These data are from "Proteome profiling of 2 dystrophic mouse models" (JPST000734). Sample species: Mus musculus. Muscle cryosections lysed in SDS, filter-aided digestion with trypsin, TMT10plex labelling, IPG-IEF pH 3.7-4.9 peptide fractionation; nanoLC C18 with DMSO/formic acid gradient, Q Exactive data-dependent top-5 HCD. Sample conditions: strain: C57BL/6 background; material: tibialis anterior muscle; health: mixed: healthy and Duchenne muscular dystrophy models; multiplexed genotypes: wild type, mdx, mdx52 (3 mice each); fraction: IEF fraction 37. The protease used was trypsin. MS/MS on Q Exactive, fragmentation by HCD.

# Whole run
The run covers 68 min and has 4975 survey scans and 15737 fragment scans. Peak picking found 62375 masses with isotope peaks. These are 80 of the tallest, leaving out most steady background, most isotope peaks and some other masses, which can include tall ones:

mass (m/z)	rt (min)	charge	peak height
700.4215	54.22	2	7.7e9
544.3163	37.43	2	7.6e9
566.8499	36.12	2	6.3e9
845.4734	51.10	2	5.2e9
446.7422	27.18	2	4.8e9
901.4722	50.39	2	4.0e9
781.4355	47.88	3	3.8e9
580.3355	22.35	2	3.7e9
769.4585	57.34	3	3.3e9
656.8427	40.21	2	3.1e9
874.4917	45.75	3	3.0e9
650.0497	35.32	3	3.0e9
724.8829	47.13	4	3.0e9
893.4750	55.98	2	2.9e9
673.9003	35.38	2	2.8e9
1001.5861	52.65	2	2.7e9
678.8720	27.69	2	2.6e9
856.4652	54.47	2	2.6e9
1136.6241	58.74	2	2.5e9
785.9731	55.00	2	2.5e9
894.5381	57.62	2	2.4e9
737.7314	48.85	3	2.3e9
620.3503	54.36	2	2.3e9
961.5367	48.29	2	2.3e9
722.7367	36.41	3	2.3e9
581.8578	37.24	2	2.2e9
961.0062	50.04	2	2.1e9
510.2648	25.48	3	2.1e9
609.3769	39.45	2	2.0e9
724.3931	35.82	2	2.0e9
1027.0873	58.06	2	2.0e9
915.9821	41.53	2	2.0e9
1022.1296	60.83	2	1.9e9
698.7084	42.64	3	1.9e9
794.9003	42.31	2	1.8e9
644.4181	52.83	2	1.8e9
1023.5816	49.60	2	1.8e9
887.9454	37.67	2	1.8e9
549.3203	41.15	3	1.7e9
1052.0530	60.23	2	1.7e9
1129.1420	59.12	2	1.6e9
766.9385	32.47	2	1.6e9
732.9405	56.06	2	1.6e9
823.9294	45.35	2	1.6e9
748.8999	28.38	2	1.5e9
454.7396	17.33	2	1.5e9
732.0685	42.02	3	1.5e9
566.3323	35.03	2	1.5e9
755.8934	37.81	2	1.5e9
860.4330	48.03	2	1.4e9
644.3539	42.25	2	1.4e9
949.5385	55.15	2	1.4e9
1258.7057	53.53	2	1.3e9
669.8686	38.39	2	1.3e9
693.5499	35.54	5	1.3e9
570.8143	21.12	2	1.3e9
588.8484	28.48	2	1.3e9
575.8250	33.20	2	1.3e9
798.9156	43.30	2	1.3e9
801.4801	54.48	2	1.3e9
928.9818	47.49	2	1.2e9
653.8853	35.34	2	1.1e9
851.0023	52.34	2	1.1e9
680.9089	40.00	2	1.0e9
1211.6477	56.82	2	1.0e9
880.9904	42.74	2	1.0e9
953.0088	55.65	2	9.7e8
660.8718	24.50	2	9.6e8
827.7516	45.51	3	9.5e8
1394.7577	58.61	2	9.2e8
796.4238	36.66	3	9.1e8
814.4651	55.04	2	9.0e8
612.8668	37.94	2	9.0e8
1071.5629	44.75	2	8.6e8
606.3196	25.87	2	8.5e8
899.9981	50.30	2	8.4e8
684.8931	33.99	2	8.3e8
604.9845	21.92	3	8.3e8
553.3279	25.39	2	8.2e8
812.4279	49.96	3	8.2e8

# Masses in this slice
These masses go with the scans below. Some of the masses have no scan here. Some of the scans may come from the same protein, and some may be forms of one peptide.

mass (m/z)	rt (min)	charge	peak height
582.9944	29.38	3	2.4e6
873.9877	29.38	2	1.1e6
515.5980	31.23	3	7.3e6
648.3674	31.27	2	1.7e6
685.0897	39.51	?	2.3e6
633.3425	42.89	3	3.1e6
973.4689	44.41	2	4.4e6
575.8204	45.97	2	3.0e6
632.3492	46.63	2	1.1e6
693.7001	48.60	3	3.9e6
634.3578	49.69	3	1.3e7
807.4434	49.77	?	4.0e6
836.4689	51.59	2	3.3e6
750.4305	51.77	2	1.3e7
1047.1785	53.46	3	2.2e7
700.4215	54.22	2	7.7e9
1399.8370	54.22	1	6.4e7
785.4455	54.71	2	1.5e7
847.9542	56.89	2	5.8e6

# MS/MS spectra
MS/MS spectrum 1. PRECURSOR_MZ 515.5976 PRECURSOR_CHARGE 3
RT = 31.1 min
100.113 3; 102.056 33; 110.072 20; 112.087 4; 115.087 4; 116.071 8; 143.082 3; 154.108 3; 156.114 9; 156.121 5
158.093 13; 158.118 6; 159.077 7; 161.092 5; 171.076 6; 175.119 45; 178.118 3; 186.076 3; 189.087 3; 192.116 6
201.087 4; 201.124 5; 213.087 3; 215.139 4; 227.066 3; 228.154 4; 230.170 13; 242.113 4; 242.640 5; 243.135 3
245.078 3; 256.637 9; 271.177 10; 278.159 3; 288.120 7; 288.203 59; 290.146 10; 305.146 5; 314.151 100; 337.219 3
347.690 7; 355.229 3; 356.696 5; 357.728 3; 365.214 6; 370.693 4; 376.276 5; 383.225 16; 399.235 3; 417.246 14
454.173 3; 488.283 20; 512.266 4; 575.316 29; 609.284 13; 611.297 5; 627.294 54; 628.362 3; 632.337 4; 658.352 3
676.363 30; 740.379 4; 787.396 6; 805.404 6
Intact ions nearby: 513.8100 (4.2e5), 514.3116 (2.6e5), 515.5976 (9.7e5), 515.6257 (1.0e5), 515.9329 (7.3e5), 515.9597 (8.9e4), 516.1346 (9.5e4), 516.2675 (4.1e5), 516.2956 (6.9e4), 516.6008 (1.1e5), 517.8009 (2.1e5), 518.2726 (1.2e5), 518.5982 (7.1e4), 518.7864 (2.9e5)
ID: not identified

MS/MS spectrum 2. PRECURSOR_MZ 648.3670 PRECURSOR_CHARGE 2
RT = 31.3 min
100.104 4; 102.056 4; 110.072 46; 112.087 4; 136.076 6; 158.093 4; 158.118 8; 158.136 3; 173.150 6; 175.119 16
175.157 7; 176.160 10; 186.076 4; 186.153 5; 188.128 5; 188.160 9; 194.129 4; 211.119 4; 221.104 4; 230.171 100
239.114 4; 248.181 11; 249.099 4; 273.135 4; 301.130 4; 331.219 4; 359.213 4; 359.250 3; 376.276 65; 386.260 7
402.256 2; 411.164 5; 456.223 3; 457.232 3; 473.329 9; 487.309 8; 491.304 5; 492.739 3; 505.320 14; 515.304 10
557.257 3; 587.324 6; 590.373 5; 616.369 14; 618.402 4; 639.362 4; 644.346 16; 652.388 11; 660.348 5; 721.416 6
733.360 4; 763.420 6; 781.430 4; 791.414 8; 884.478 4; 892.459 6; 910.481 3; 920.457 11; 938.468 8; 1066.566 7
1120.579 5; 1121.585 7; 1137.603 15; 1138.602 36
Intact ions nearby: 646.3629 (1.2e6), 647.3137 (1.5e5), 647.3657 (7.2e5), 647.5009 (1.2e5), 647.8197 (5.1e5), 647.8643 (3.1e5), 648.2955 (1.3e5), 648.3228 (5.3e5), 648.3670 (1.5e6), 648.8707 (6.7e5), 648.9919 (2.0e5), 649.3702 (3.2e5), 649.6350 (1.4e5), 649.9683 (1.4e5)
ID: (tmt)-DEIGFEK(tmt) - 85%; alternatively something else - 15%
From: SH3 and PX domain-containing protein 2A (Sh3pxd2a, O89032)
Assigned peaks:
immonium E: 102.056
cleaved tag: 230.171
y1-NH3+: 359.250
y1+: 376.276
y2-H2O+: 487.309
y2+: 505.320
b3+: 587.324
precursor-H2O++: 639.362
b4+: 644.346
y3+: 652.388
a5+: 763.420
b5+: 791.414
a6+: 892.459
b6+: 920.457

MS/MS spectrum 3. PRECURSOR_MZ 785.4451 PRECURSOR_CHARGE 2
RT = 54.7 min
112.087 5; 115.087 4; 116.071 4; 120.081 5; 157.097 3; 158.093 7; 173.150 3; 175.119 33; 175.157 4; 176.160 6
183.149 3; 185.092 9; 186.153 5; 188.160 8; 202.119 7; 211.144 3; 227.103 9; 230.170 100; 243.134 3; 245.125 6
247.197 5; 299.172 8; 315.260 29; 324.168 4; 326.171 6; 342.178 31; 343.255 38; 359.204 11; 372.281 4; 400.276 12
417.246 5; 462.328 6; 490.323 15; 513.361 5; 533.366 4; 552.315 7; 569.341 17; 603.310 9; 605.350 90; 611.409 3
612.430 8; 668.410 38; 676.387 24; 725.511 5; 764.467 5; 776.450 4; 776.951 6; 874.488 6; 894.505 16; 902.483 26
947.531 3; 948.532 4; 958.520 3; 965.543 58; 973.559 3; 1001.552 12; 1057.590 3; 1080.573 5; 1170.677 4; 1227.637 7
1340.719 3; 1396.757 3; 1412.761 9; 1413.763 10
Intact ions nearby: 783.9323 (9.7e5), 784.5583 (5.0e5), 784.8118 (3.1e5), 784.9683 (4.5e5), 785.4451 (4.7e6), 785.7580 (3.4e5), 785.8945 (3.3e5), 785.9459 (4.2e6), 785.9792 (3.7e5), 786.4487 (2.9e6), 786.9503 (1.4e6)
ID: (tmt)-LFDAPEVPLPSR - 99%
From: Serine/threonine-protein kinase mTOR (Mtor, Q9JLN9)
Assigned peaks:
immonium R-NH3: 112.087
immonium F: 120.081
internal-PS-CO: 157.097
y1-NH3+: 158.093
y1+: 175.119
internal-PL-CO: 183.149
internal-PS: 185.092
internal-PL: 211.144
internal-PE: 227.103
cleaved tag: 230.170
y2-NH3+: 245.125
a1+: 315.260
internal-PEV: 326.171
y3-NH3+: 342.178
b1+: 343.255
y3+: 359.204
a2+: 462.328
b2+: 490.323
y5-NH3+: 552.315
y5+: 569.341
b3+: 605.350
y6+: 668.410
b4+: 676.387
a6+: 874.488
y8+: 894.505
b6+: 902.483
y9-H2O+: 947.531
y9-H2O+ isotope: 948.532
y9+: 965.543
a7+: 973.559
b7+: 1001.552
y10+: 1080.573
y11+: 1227.637

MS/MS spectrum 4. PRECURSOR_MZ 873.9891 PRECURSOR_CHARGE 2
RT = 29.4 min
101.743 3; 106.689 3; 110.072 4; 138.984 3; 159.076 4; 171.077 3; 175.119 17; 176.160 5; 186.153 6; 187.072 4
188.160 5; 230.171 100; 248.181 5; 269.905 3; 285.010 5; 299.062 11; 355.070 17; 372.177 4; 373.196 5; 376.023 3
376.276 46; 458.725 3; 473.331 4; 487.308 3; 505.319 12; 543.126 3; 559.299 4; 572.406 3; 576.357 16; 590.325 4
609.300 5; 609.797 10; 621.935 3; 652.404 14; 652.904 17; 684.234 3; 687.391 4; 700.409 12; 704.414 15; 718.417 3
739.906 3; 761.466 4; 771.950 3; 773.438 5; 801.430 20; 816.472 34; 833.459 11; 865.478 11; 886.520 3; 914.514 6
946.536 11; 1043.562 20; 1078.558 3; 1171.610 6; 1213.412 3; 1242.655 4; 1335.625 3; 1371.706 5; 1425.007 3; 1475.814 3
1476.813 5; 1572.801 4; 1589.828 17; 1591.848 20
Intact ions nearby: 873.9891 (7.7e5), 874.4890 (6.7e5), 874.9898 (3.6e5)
ID: DAQEK(tmt)LEQAEK(tmt) - 99%
From: Tropomyosin beta chain (Tpm2, P58774)
Assigned peaks:
a2+: 159.076
b2+: 187.072
cleaved tag: 230.171
y1+: 376.276
y2-H2O+: 487.308
y2+: 505.319
y3+: 576.357
y7++: 652.404
y7++ isotope: 652.904
y4-NH3+: 687.391
y4+: 704.414
y9-H2O++: 771.950
a5+: 773.438
b5+: 801.430
y10++: 816.472
y5+: 833.459
precursor-NH3++: 865.478
a6+: 886.520
b6+: 914.514
y6+: 946.536
b7+: 1043.562
b8+: 1171.610
b9+: 1242.655
b10+: 1371.706

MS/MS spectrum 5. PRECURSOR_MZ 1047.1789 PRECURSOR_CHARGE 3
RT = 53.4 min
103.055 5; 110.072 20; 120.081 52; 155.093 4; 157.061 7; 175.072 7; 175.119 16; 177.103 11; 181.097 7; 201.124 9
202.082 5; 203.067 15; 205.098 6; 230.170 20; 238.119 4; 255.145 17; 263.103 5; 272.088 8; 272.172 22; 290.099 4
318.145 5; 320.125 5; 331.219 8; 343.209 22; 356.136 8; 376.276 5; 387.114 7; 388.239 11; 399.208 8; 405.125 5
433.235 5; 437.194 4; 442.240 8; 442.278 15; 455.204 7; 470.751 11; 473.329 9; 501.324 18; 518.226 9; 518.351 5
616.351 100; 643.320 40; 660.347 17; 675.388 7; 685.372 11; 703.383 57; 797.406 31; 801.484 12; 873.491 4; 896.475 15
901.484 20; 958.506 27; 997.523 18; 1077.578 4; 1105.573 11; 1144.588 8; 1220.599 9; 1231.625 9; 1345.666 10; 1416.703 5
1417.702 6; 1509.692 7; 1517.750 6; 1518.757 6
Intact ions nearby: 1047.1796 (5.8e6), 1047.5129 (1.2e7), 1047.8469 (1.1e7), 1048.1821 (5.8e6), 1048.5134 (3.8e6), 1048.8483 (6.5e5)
ID: (tmt)-TGLDSPTGFDSSDITANSFTVHW(diox)VAPR - 90%
From: Fibronectin (Fn1, P11276)
Assigned peaks:
immonium H: 110.072
immonium F: 120.081
internal-SS-H2O: 157.061
internal-SS: 175.072
y1+: 175.119
internal-GF-CO: 177.103
internal-TV: 201.124
internal-NS: 202.082
internal-DS: 203.067
internal-GF: 205.098
cleaved tag: 230.170
y2-NH3+: 255.145
internal-FD: 263.103
internal-DSS-H2O: 272.088
y2+: 272.172
internal-DSS: 290.099
internal-W(diox)V: 318.145
internal-GFD: 320.125
b1+: 331.219
y3+: 343.209
internal-HW(diox): 356.136
b2+: 388.239
y6++: 399.208
internal-DSSD: 405.125
y4+: 442.278
internal-VHW(diox): 455.204
a3+: 473.329
b3+: 501.324
internal-PTGFD: 518.226
b4+: 616.351
y5-NH3+: 643.320
y5+: 660.347
a5+: 675.388
b5-H2O+: 685.372
b5+: 703.383
y6+: 797.406
a7+: 873.491
y7+: 896.475
b7+: 901.484
b8+: 958.506
y8+: 997.523
a9+: 1077.578
b9+: 1105.573
y9+: 1144.588
b10+: 1220.599
y10+: 1231.625
y11+: 1345.666
y12+: 1416.703
y12+ isotope: 1417.702
b13+: 1509.692
y13+: 1517.750
y13+ isotope: 1518.757

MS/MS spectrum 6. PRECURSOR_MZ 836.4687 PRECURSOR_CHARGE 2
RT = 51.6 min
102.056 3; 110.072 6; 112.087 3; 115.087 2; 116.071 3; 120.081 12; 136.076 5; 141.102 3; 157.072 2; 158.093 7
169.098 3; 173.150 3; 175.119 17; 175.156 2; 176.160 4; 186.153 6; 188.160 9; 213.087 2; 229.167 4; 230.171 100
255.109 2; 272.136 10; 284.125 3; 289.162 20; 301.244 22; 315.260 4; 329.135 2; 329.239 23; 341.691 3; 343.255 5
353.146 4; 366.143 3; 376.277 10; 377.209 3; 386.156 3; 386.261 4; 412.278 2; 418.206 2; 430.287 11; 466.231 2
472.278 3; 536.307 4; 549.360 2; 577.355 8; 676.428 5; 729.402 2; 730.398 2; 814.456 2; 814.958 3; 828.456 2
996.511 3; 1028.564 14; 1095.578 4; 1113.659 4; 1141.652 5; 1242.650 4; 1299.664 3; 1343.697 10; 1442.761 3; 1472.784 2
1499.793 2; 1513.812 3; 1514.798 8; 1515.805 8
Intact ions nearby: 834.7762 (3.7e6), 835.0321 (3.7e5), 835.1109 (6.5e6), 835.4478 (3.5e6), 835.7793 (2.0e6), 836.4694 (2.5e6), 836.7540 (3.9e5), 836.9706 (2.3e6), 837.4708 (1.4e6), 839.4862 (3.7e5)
ID: (tmt)-VTFVD(-h2o)TPGIIENR - 80%; alternatively (tmt)-VTFVDT(-h2o)PGIIENR - 10%; alternatively something else - 10%
From: Sarcalumenin (Srl, Q7TQ48)
Assigned peaks, taking the likeliest candidate:
immonium E: 102.056
immonium R-NH3: 112.087
immonium F: 120.081
y1-NH3+: 158.093
y1+: 175.119
cleaved tag: 230.171
y2-NH3+: 272.136
y2+: 289.162
a1+: 301.244
b1+: 329.239
internal-D(-h2o)TPG: 353.146
b2-H2O+: 412.278
y3+: 418.206
b2+: 430.287
a3+: 549.360
b3+: 577.355
b4+: 676.428
y9+: 996.511
b8+: 1028.564
y10+: 1095.578
a9+: 1113.659
b9+: 1141.652
y11+: 1242.650
y12+: 1343.697

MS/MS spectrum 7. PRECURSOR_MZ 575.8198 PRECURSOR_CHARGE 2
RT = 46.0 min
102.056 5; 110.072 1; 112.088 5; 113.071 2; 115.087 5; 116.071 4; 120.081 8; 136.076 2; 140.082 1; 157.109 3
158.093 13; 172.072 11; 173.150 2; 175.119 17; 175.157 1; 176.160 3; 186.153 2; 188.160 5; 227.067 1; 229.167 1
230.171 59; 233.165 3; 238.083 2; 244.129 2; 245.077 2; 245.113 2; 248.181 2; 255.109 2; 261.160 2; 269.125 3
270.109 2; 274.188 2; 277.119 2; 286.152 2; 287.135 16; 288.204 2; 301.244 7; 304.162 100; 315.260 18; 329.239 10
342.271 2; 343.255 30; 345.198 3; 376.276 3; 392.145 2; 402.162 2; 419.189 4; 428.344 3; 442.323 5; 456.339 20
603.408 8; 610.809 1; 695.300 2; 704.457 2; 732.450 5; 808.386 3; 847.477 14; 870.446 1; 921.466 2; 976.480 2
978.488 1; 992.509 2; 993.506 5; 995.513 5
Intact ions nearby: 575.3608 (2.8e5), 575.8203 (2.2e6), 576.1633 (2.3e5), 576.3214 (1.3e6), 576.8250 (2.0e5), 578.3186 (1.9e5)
ID: unidentified

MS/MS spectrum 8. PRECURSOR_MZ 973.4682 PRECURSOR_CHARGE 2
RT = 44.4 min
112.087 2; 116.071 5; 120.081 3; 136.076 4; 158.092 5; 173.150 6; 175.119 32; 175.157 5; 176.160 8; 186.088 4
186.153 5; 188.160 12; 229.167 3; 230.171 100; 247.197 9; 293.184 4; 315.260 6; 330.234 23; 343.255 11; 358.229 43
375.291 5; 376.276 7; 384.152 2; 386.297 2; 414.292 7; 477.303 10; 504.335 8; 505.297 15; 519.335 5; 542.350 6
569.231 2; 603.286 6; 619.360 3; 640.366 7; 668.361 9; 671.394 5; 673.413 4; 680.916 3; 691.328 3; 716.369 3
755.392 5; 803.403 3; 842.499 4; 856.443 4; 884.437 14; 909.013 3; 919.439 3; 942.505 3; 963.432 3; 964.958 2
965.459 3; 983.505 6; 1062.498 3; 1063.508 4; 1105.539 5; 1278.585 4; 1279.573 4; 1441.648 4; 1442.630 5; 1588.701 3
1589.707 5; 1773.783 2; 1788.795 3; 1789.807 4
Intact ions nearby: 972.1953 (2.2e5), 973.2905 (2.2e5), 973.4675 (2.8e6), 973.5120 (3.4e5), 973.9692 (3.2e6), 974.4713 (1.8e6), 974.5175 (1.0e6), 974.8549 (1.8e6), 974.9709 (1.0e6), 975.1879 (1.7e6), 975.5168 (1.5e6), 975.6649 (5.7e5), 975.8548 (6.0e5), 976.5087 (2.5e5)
ID: (tmt)-QFYSEVC(cam)SLGQQDR - 99%
From: CDP-diacylglycerol--glycerol-3-phosphate 3-phosphatidyltransferase, mitochondrial (Pgs1, Q8BHF7)
Assigned peaks:
immonium R-NH3: 112.087
immonium F: 120.081
immonium Y: 136.076
y1-NH3+: 158.092
y1+: 175.119
internal-GQ: 186.088
cleaved tag: 230.171
a1+: 330.234
b1+: 358.229
a2+: 477.303
b2+: 505.297
y5+: 603.286
a3+: 640.366
b3+: 668.361
y6+: 716.369
b4+: 755.392
y7+: 803.403
a5+: 856.443
b5+: 884.437
y8+: 963.432
precursor-NH3++: 964.958
precursor-NH3++ isotope: 965.459
b6+: 983.505
y9+: 1062.498
y9+ isotope: 1063.508
y11+: 1278.585
y12+: 1441.648
y13+: 1588.701
y13+ isotope: 1589.707

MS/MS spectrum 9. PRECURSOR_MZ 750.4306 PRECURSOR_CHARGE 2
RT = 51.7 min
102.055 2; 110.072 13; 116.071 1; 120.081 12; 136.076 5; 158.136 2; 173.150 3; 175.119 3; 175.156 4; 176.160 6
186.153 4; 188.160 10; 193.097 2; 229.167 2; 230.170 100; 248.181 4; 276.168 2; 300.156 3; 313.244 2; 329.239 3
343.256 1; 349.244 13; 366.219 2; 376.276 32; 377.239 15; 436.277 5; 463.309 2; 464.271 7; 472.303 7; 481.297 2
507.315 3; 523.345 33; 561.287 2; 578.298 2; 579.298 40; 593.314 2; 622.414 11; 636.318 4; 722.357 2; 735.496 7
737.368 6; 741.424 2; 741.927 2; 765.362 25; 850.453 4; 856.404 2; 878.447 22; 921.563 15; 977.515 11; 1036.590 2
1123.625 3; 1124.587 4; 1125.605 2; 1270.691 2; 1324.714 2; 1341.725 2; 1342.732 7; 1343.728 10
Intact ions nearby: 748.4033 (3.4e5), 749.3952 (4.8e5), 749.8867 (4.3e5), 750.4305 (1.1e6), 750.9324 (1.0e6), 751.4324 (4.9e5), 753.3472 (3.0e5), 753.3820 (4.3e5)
ID: (tmt)-FSDGELVFK(tmt) - 99%
From: Sarcalumenin (Srl, Q7TQ48)
Assigned peaks:
immonium E: 102.055
immonium F: 120.081
cleaved tag: 230.170
internal-GEL: 300.156
a1+: 349.244
y1+: 376.276
b1+: 377.239
a2+: 436.277
b2+: 464.271
y2+: 523.345
b3-H2O+: 561.287
b3+: 579.298
y3+: 622.414
b4+: 636.318
y4+: 735.496
a5+: 737.368
precursor-H2O++: 741.424
precursor-H2O++ isotope: 741.927
b5+: 765.362
a6+: 850.453
b6+: 878.447
y6+: 921.563
b7+: 977.515
y7+: 1036.590
y8+: 1123.625
b8+: 1124.587

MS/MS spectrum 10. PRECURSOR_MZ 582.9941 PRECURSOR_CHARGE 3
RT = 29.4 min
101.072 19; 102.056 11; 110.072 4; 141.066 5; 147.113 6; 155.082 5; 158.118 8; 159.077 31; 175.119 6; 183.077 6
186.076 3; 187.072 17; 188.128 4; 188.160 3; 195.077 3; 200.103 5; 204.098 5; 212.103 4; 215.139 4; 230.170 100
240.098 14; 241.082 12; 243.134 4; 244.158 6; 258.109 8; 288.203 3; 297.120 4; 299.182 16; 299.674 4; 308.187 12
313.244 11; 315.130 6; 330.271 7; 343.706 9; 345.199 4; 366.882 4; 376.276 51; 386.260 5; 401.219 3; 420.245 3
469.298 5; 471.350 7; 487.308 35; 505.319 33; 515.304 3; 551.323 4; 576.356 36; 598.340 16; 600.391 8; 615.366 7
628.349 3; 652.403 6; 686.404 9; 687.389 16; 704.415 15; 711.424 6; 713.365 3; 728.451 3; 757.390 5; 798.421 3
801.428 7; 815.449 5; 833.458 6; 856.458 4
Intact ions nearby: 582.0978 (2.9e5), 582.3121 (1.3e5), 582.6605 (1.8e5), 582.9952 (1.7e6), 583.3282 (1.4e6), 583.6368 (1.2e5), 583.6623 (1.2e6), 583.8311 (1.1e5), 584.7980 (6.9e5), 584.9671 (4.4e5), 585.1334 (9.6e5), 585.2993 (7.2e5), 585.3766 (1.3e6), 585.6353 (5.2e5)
The same neutral mass as scan 4, in a different charge state and at about the same time. Recurring here: scan 4's b2+, b5+, y1+, y2+, y3+, y4+, y5+ and y7++.
ID: DAQEK(tmt)LEQAEK(tmt) - 99%
From: Tropomyosin beta chain (Tpm2, P58774)
Assigned peaks:
immonium Q: 101.072
immonium E: 102.056
a2+: 159.077
b2+: 187.072
internal-AQ: 200.103
internal-LE-CO: 215.139
cleaved tag: 230.170
internal-QE-H2O: 240.098
internal-LE: 243.134
y2-H2O++: 244.158
internal-QE: 258.109
b3-H2O+: 297.120
b3+: 315.130
y4-H2O++: 343.706
y1+: 376.276
b5++: 401.219
internal-K(tmt)L: 471.350
y2-H2O+: 487.308
y2+: 505.319
y3+: 576.356
internal-EK(tmt)L: 600.391
internal-QEK(tmt): 615.366
y7++: 652.403
y4-H2O+: 686.404
y4-NH3+: 687.389
y4+: 704.415
internal-QEK(tmt)L: 728.451
b5+: 801.428
y5-H2O+: 815.449
y5+: 833.458

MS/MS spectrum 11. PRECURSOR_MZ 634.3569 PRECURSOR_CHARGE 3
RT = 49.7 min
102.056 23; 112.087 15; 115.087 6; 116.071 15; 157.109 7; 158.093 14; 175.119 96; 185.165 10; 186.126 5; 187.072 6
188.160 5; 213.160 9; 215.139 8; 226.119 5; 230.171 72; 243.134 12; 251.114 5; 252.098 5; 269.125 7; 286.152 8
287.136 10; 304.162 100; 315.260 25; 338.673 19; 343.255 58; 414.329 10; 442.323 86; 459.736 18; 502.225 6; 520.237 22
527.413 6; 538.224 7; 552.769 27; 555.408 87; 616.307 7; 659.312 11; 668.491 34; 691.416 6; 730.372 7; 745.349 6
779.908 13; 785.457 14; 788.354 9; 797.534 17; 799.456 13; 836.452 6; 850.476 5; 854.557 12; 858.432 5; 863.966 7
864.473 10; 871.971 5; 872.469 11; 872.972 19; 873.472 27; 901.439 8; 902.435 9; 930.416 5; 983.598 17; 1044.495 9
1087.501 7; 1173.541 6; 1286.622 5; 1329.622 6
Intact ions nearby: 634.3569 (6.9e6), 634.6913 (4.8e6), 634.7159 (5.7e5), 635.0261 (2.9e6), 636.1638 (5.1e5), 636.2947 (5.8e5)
ID: (tmt)-LVILEGELERSEER - 99%
From: Tropomyosin beta chain (Tpm2, P58774)
Assigned peaks:
immonium E: 102.056
immonium R-NH3: 112.087
y1-H2O+: 157.109
y1-NH3+: 158.093
y1+: 175.119
internal-VI-CO: 185.165
internal-EG: 187.072
internal-VI: 213.160
internal-LE-CO: 215.139
cleaved tag: 230.171
internal-LE: 243.134
y2-H2O+: 286.152
y2-NH3+: 287.136
y2+: 304.162
a1+: 315.260
y5++: 338.673
b1+: 343.255
a2+: 414.329
b2+: 442.323
y7++: 459.736
y4-H2O+: 502.225
y4+: 520.237
a3+: 527.413
y9++: 552.769
b3+: 555.408
y5-NH3+: 659.312
b4+: 668.491
b10++: 691.416
y12++: 730.372
y13++: 779.908
y6-NH3+: 788.354
b5+: 797.534
b12++: 799.456
b6+: 854.557
y7-NH3+: 901.439
y7-NH3+ isotope: 902.435
b7+: 983.598
y9-NH3+: 1087.501
y11-NH3+: 1329.622

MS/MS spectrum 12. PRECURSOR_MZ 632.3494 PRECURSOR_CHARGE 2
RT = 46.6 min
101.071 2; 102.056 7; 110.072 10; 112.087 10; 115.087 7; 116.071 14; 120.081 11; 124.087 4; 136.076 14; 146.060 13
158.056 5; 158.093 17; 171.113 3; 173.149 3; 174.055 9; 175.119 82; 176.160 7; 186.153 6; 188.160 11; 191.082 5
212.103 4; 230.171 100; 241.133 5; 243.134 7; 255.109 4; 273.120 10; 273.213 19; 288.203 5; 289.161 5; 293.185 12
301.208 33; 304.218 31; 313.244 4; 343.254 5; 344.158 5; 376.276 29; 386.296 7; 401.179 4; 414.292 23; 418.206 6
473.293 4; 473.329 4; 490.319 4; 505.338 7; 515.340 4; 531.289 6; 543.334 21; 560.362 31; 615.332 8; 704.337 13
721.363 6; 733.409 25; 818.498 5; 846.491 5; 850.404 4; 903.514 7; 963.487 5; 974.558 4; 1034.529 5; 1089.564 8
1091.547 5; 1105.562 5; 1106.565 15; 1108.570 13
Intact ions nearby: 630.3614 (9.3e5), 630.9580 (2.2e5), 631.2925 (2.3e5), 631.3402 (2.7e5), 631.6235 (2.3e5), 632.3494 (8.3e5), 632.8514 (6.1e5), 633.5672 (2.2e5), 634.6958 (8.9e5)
ID: (tmt)-ALEW(kyn)LGADR - 90%
From: Serine/threonine-protein kinase mTOR (Mtor, Q9JLN9)
Assigned peaks:
immonium E: 102.056
immonium R-NH3: 112.087
y1-NH3+: 158.093
internal-LG: 171.113
y1+: 175.119
cleaved tag: 230.171
internal-LE: 243.134
y2-NH3+: 273.120
a1+: 273.213
b1+: 301.208
y3-NH3+: 344.158
a2+: 386.296
y4-NH3+: 401.179
b2+: 414.292
y4+: 418.206
a3+: 515.340
y5+: 531.289
b3+: 543.334
y6-NH3+: 704.337
y6+: 721.363
b4+: 733.409
a5+: 818.498
b5+: 846.491
y7+: 850.404
b6+: 903.514
y8+: 963.487
b7+: 974.558

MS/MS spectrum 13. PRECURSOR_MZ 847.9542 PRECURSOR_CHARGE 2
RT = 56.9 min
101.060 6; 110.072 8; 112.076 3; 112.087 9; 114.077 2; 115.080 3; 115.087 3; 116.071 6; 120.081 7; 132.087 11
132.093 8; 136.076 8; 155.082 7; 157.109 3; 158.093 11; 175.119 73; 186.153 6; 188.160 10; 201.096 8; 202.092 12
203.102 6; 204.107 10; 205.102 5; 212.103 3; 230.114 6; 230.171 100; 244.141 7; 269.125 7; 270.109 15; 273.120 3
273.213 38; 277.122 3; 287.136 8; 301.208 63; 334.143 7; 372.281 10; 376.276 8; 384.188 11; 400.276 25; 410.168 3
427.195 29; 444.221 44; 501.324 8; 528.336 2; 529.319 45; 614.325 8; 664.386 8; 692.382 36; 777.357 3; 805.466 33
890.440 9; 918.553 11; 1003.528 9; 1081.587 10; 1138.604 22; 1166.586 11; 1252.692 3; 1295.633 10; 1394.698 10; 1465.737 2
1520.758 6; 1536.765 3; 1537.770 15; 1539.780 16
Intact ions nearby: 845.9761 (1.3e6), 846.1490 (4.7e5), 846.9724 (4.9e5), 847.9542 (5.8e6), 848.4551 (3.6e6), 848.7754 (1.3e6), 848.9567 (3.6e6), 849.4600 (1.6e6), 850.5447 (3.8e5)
ID: (tmt)-AVEYLLM(diox)GIPGDR - 90%
From: UV excision repair protein RAD23 homolog B (Rad23b, P54728)
Assigned peaks:
immonium R-NH3: 112.087
immonium Y: 136.076
internal-PG: 155.082
y1-H2O+: 157.109
y1-NH3+: 158.093
y1+: 175.119
cleaved tag: 230.171
internal-PGD: 270.109
y2-NH3+: 273.120
a1+: 273.213
internal-LM(diox): 277.122
b1+: 301.208
internal-LM(diox)G: 334.143
a2+: 372.281
b2+: 400.276
y4-NH3+: 427.195
y4+: 444.221
a3+: 501.324
b3+: 529.319
y6+: 614.325
a4+: 664.386
b4+: 692.382
y7+: 777.357
b5+: 805.466
y8+: 890.440
b6+: 918.553
y9+: 1003.528
b7+: 1081.587
b8+: 1138.604
y10+: 1166.586
y11+: 1295.633
y12+: 1394.698

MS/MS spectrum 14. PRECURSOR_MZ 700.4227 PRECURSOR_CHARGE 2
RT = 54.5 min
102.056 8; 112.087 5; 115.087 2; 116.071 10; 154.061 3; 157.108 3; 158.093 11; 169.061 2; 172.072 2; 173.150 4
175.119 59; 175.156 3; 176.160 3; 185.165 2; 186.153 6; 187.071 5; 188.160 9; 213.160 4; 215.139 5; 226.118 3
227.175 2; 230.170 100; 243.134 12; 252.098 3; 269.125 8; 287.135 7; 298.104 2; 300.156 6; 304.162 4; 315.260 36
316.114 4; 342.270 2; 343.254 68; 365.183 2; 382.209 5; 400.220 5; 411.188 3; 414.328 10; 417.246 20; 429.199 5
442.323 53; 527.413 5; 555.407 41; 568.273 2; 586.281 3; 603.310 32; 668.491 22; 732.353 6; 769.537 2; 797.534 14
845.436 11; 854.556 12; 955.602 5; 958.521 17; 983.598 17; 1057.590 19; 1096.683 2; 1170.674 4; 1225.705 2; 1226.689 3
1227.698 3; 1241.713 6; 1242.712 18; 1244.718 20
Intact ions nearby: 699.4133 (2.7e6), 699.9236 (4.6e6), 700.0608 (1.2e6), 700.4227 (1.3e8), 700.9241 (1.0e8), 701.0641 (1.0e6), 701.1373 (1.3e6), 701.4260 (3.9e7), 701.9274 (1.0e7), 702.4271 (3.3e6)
Compared with scan 11, this peptide measures about 501.22 Da lighter. Shared peaks include scan 11's b2+, b3+, b4+, b5+, b6+, b7+, y1+ and y2+.
ID: (tmt)-LVILEGELER - 99%
From: Tropomyosin beta chain (Tpm2, P58774)
Assigned peaks:
immonium E: 102.056
immonium R-NH3: 112.087
y1-H2O+: 157.108
y1-NH3+: 158.093
internal-EG-H2O: 169.061
y1+: 175.119
internal-VI-CO: 185.165
internal-EG: 187.071
internal-VI: 213.160
internal-LE-CO: 215.139
internal-IL: 227.175
cleaved tag: 230.170
internal-LE: 243.134
y2-NH3+: 287.135
internal-EGE-H2O: 298.104
internal-LEG: 300.156
y2+: 304.162
a1+: 315.260
internal-EGE: 316.114
b1+: 343.254
y3-NH3+: 400.220
a2+: 414.328
y3+: 417.246
internal-LEGE: 429.199
b2+: 442.323
a3+: 527.413
b3+: 555.407
y5-NH3+: 586.281
y5+: 603.310
b4+: 668.491
y6+: 732.353
a5+: 769.537
b5+: 797.534
y7+: 845.436
b6+: 854.556
a7+: 955.602
y8+: 958.521
b7+: 983.598
y9+: 1057.590
b8+: 1096.683

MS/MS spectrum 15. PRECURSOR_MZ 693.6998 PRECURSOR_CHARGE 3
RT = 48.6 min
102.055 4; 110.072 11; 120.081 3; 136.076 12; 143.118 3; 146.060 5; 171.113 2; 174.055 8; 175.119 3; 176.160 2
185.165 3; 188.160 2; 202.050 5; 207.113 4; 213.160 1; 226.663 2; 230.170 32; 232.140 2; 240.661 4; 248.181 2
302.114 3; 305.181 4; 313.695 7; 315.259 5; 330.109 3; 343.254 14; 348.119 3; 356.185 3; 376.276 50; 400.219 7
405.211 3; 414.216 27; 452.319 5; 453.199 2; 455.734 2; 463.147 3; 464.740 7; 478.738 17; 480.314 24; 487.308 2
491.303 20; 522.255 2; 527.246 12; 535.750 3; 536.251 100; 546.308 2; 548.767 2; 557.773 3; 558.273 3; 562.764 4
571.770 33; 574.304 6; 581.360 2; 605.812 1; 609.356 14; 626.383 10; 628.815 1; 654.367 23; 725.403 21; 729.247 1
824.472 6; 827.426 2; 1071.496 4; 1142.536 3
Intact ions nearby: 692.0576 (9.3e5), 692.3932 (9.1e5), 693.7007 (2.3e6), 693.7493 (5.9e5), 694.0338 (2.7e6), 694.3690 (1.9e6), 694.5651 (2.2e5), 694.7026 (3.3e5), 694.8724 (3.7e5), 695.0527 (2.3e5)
ID: (tmt)-LHEW(diox)EDALVAYDK(tmt) - 90%
From: Serine/threonine-protein kinase mTOR (Mtor, Q9JLN9)
Assigned peaks:
immonium E: 102.055
immonium H: 110.072
immonium Y: 136.076
internal-VA-CO: 143.118
internal-VA: 171.113
internal-LV-CO: 185.165
internal-LV: 213.160
cleaved tag: 230.170
b2++: 240.661
b3++: 305.181
a1+: 315.259
internal-EW(diox)-H2O: 330.109
b1+: 343.254
internal-EW(diox): 348.119
y1+: 376.276
b4-H2O++: 405.211
b4++: 414.216
a2+: 452.319
internal-W(diox)ED: 463.147
b5++: 478.738
b2+: 480.314
y2+: 491.303
b6-H2O++: 527.246
b6++: 536.251
b7-H2O++: 562.764
b7++: 571.770
a3+: 581.360
b3+: 609.356
y3+: 654.367
y4+: 725.403
y5+: 824.472
b4+: 827.426
b6+: 1071.496
b7+: 1142.536

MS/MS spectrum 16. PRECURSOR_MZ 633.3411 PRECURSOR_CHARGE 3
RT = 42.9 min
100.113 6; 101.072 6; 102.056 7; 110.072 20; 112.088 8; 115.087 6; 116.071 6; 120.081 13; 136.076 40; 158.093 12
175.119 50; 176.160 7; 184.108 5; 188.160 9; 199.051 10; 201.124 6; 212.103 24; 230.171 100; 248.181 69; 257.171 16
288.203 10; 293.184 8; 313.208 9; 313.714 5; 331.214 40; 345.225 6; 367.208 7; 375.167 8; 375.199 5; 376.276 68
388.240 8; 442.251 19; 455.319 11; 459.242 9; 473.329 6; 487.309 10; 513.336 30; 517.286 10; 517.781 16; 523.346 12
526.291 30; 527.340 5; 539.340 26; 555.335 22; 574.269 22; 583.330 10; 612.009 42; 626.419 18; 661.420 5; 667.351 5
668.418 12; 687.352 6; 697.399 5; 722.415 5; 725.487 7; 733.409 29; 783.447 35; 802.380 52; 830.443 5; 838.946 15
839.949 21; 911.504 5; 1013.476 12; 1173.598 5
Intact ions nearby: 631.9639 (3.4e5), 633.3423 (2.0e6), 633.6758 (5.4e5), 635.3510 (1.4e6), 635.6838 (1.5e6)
ID: (tmt)-M(ox)ELLDQFDK(tmt)ER - 40%; alternatively (tmt)-SLPVSSSNWGDYK(tmt) - 10%; alternatively something else - 50%
From: RIKEN cDNA 9330159F19 gene (9330159F19Rik, D3Z623), if the peptide is right
Assigned peaks, taking the likeliest candidate:
immonium Q: 101.072
immonium E: 102.056
immonium R-NH3: 112.088
immonium F: 120.081
y1-NH3+: 158.093
y1+: 175.119
cleaved tag: 230.171
y3++: 331.214
b2-CH4SO+: 442.251
y6-H2O++: 517.286
y6-NH3++: 517.781
y6++: 526.291
b3-CH4SO+: 555.335
precursor-CH4SO+++: 612.009
y3+: 661.420
b4-CH4SO+: 668.418
b5-CH4SO+: 783.447
b6-CH4SO+: 911.504
b8-CH4SO+: 1173.598

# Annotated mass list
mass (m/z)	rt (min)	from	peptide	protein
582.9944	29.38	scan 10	DAQEK(tmt)LEQAEK(tmt)	Tpm2
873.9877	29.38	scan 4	DAQEK(tmt)LEQAEK(tmt)	Tpm2
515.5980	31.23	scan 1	unknown	-
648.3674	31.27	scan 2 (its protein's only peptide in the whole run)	(tmt)-DEIGFEK(tmt)	Sh3pxd2a (rests on one peptide)
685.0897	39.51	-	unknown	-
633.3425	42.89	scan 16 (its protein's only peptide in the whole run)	(tmt)-M(ox)ELLDQFDK(tmt)ER (only a guess)	RIKEN cDNA 9330159F19 gene (D3Z623), if the peptide is right (rests on one peptide)
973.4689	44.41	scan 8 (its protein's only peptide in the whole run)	(tmt)-QFYSEVC(cam)SLGQQDR	Pgs1 (rests on one peptide)
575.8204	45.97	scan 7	unknown	-
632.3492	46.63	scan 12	(tmt)-ALEW(kyn)LGADR	Mtor
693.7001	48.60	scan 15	(tmt)-LHEW(diox)EDALVAYDK(tmt)	Mtor
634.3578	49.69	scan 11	(tmt)-LVILEGELERSEER	Tpm2
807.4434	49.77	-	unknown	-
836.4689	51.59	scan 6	(tmt)-VTFVD(-h2o)TPGIIENR (site uncertain)	Srl
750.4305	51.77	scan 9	(tmt)-FSDGELVFK(tmt)	Srl
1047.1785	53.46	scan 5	(tmt)-TGLDSPTGFDSSDITANSFTVHW(diox)VAPR	Fn1
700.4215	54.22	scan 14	(tmt)-LVILEGELER	Tpm2
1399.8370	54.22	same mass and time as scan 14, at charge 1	(tmt)-LVILEGELER	Tpm2
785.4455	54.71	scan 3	(tmt)-LFDAPEVPLPSR	Mtor
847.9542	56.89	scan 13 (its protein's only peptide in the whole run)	(tmt)-AVEYLLM(diox)GIPGDR	Rad23b (rests on one peptide)

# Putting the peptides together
- Scans 3, 12 and 15: 3 peptides of Serine/threonine-protein kinase mTOR (Mtor, Q9JLN9). These scans cover residues 152-160, 1121-1132 and 1453-1465 of its 2549 residues.
- Scans 4, 10, 11 and 14: 3 peptides of Tropomyosin beta chain (Tpm2, P58774). These scans cover residues 66-76 and 169-182 of its 284 residues.
- Scans 6 and 9: 2 peptides of Sarcalumenin (Srl, Q7TQ48). These scans cover residues 185-197 and 360-368 of its 472 residues.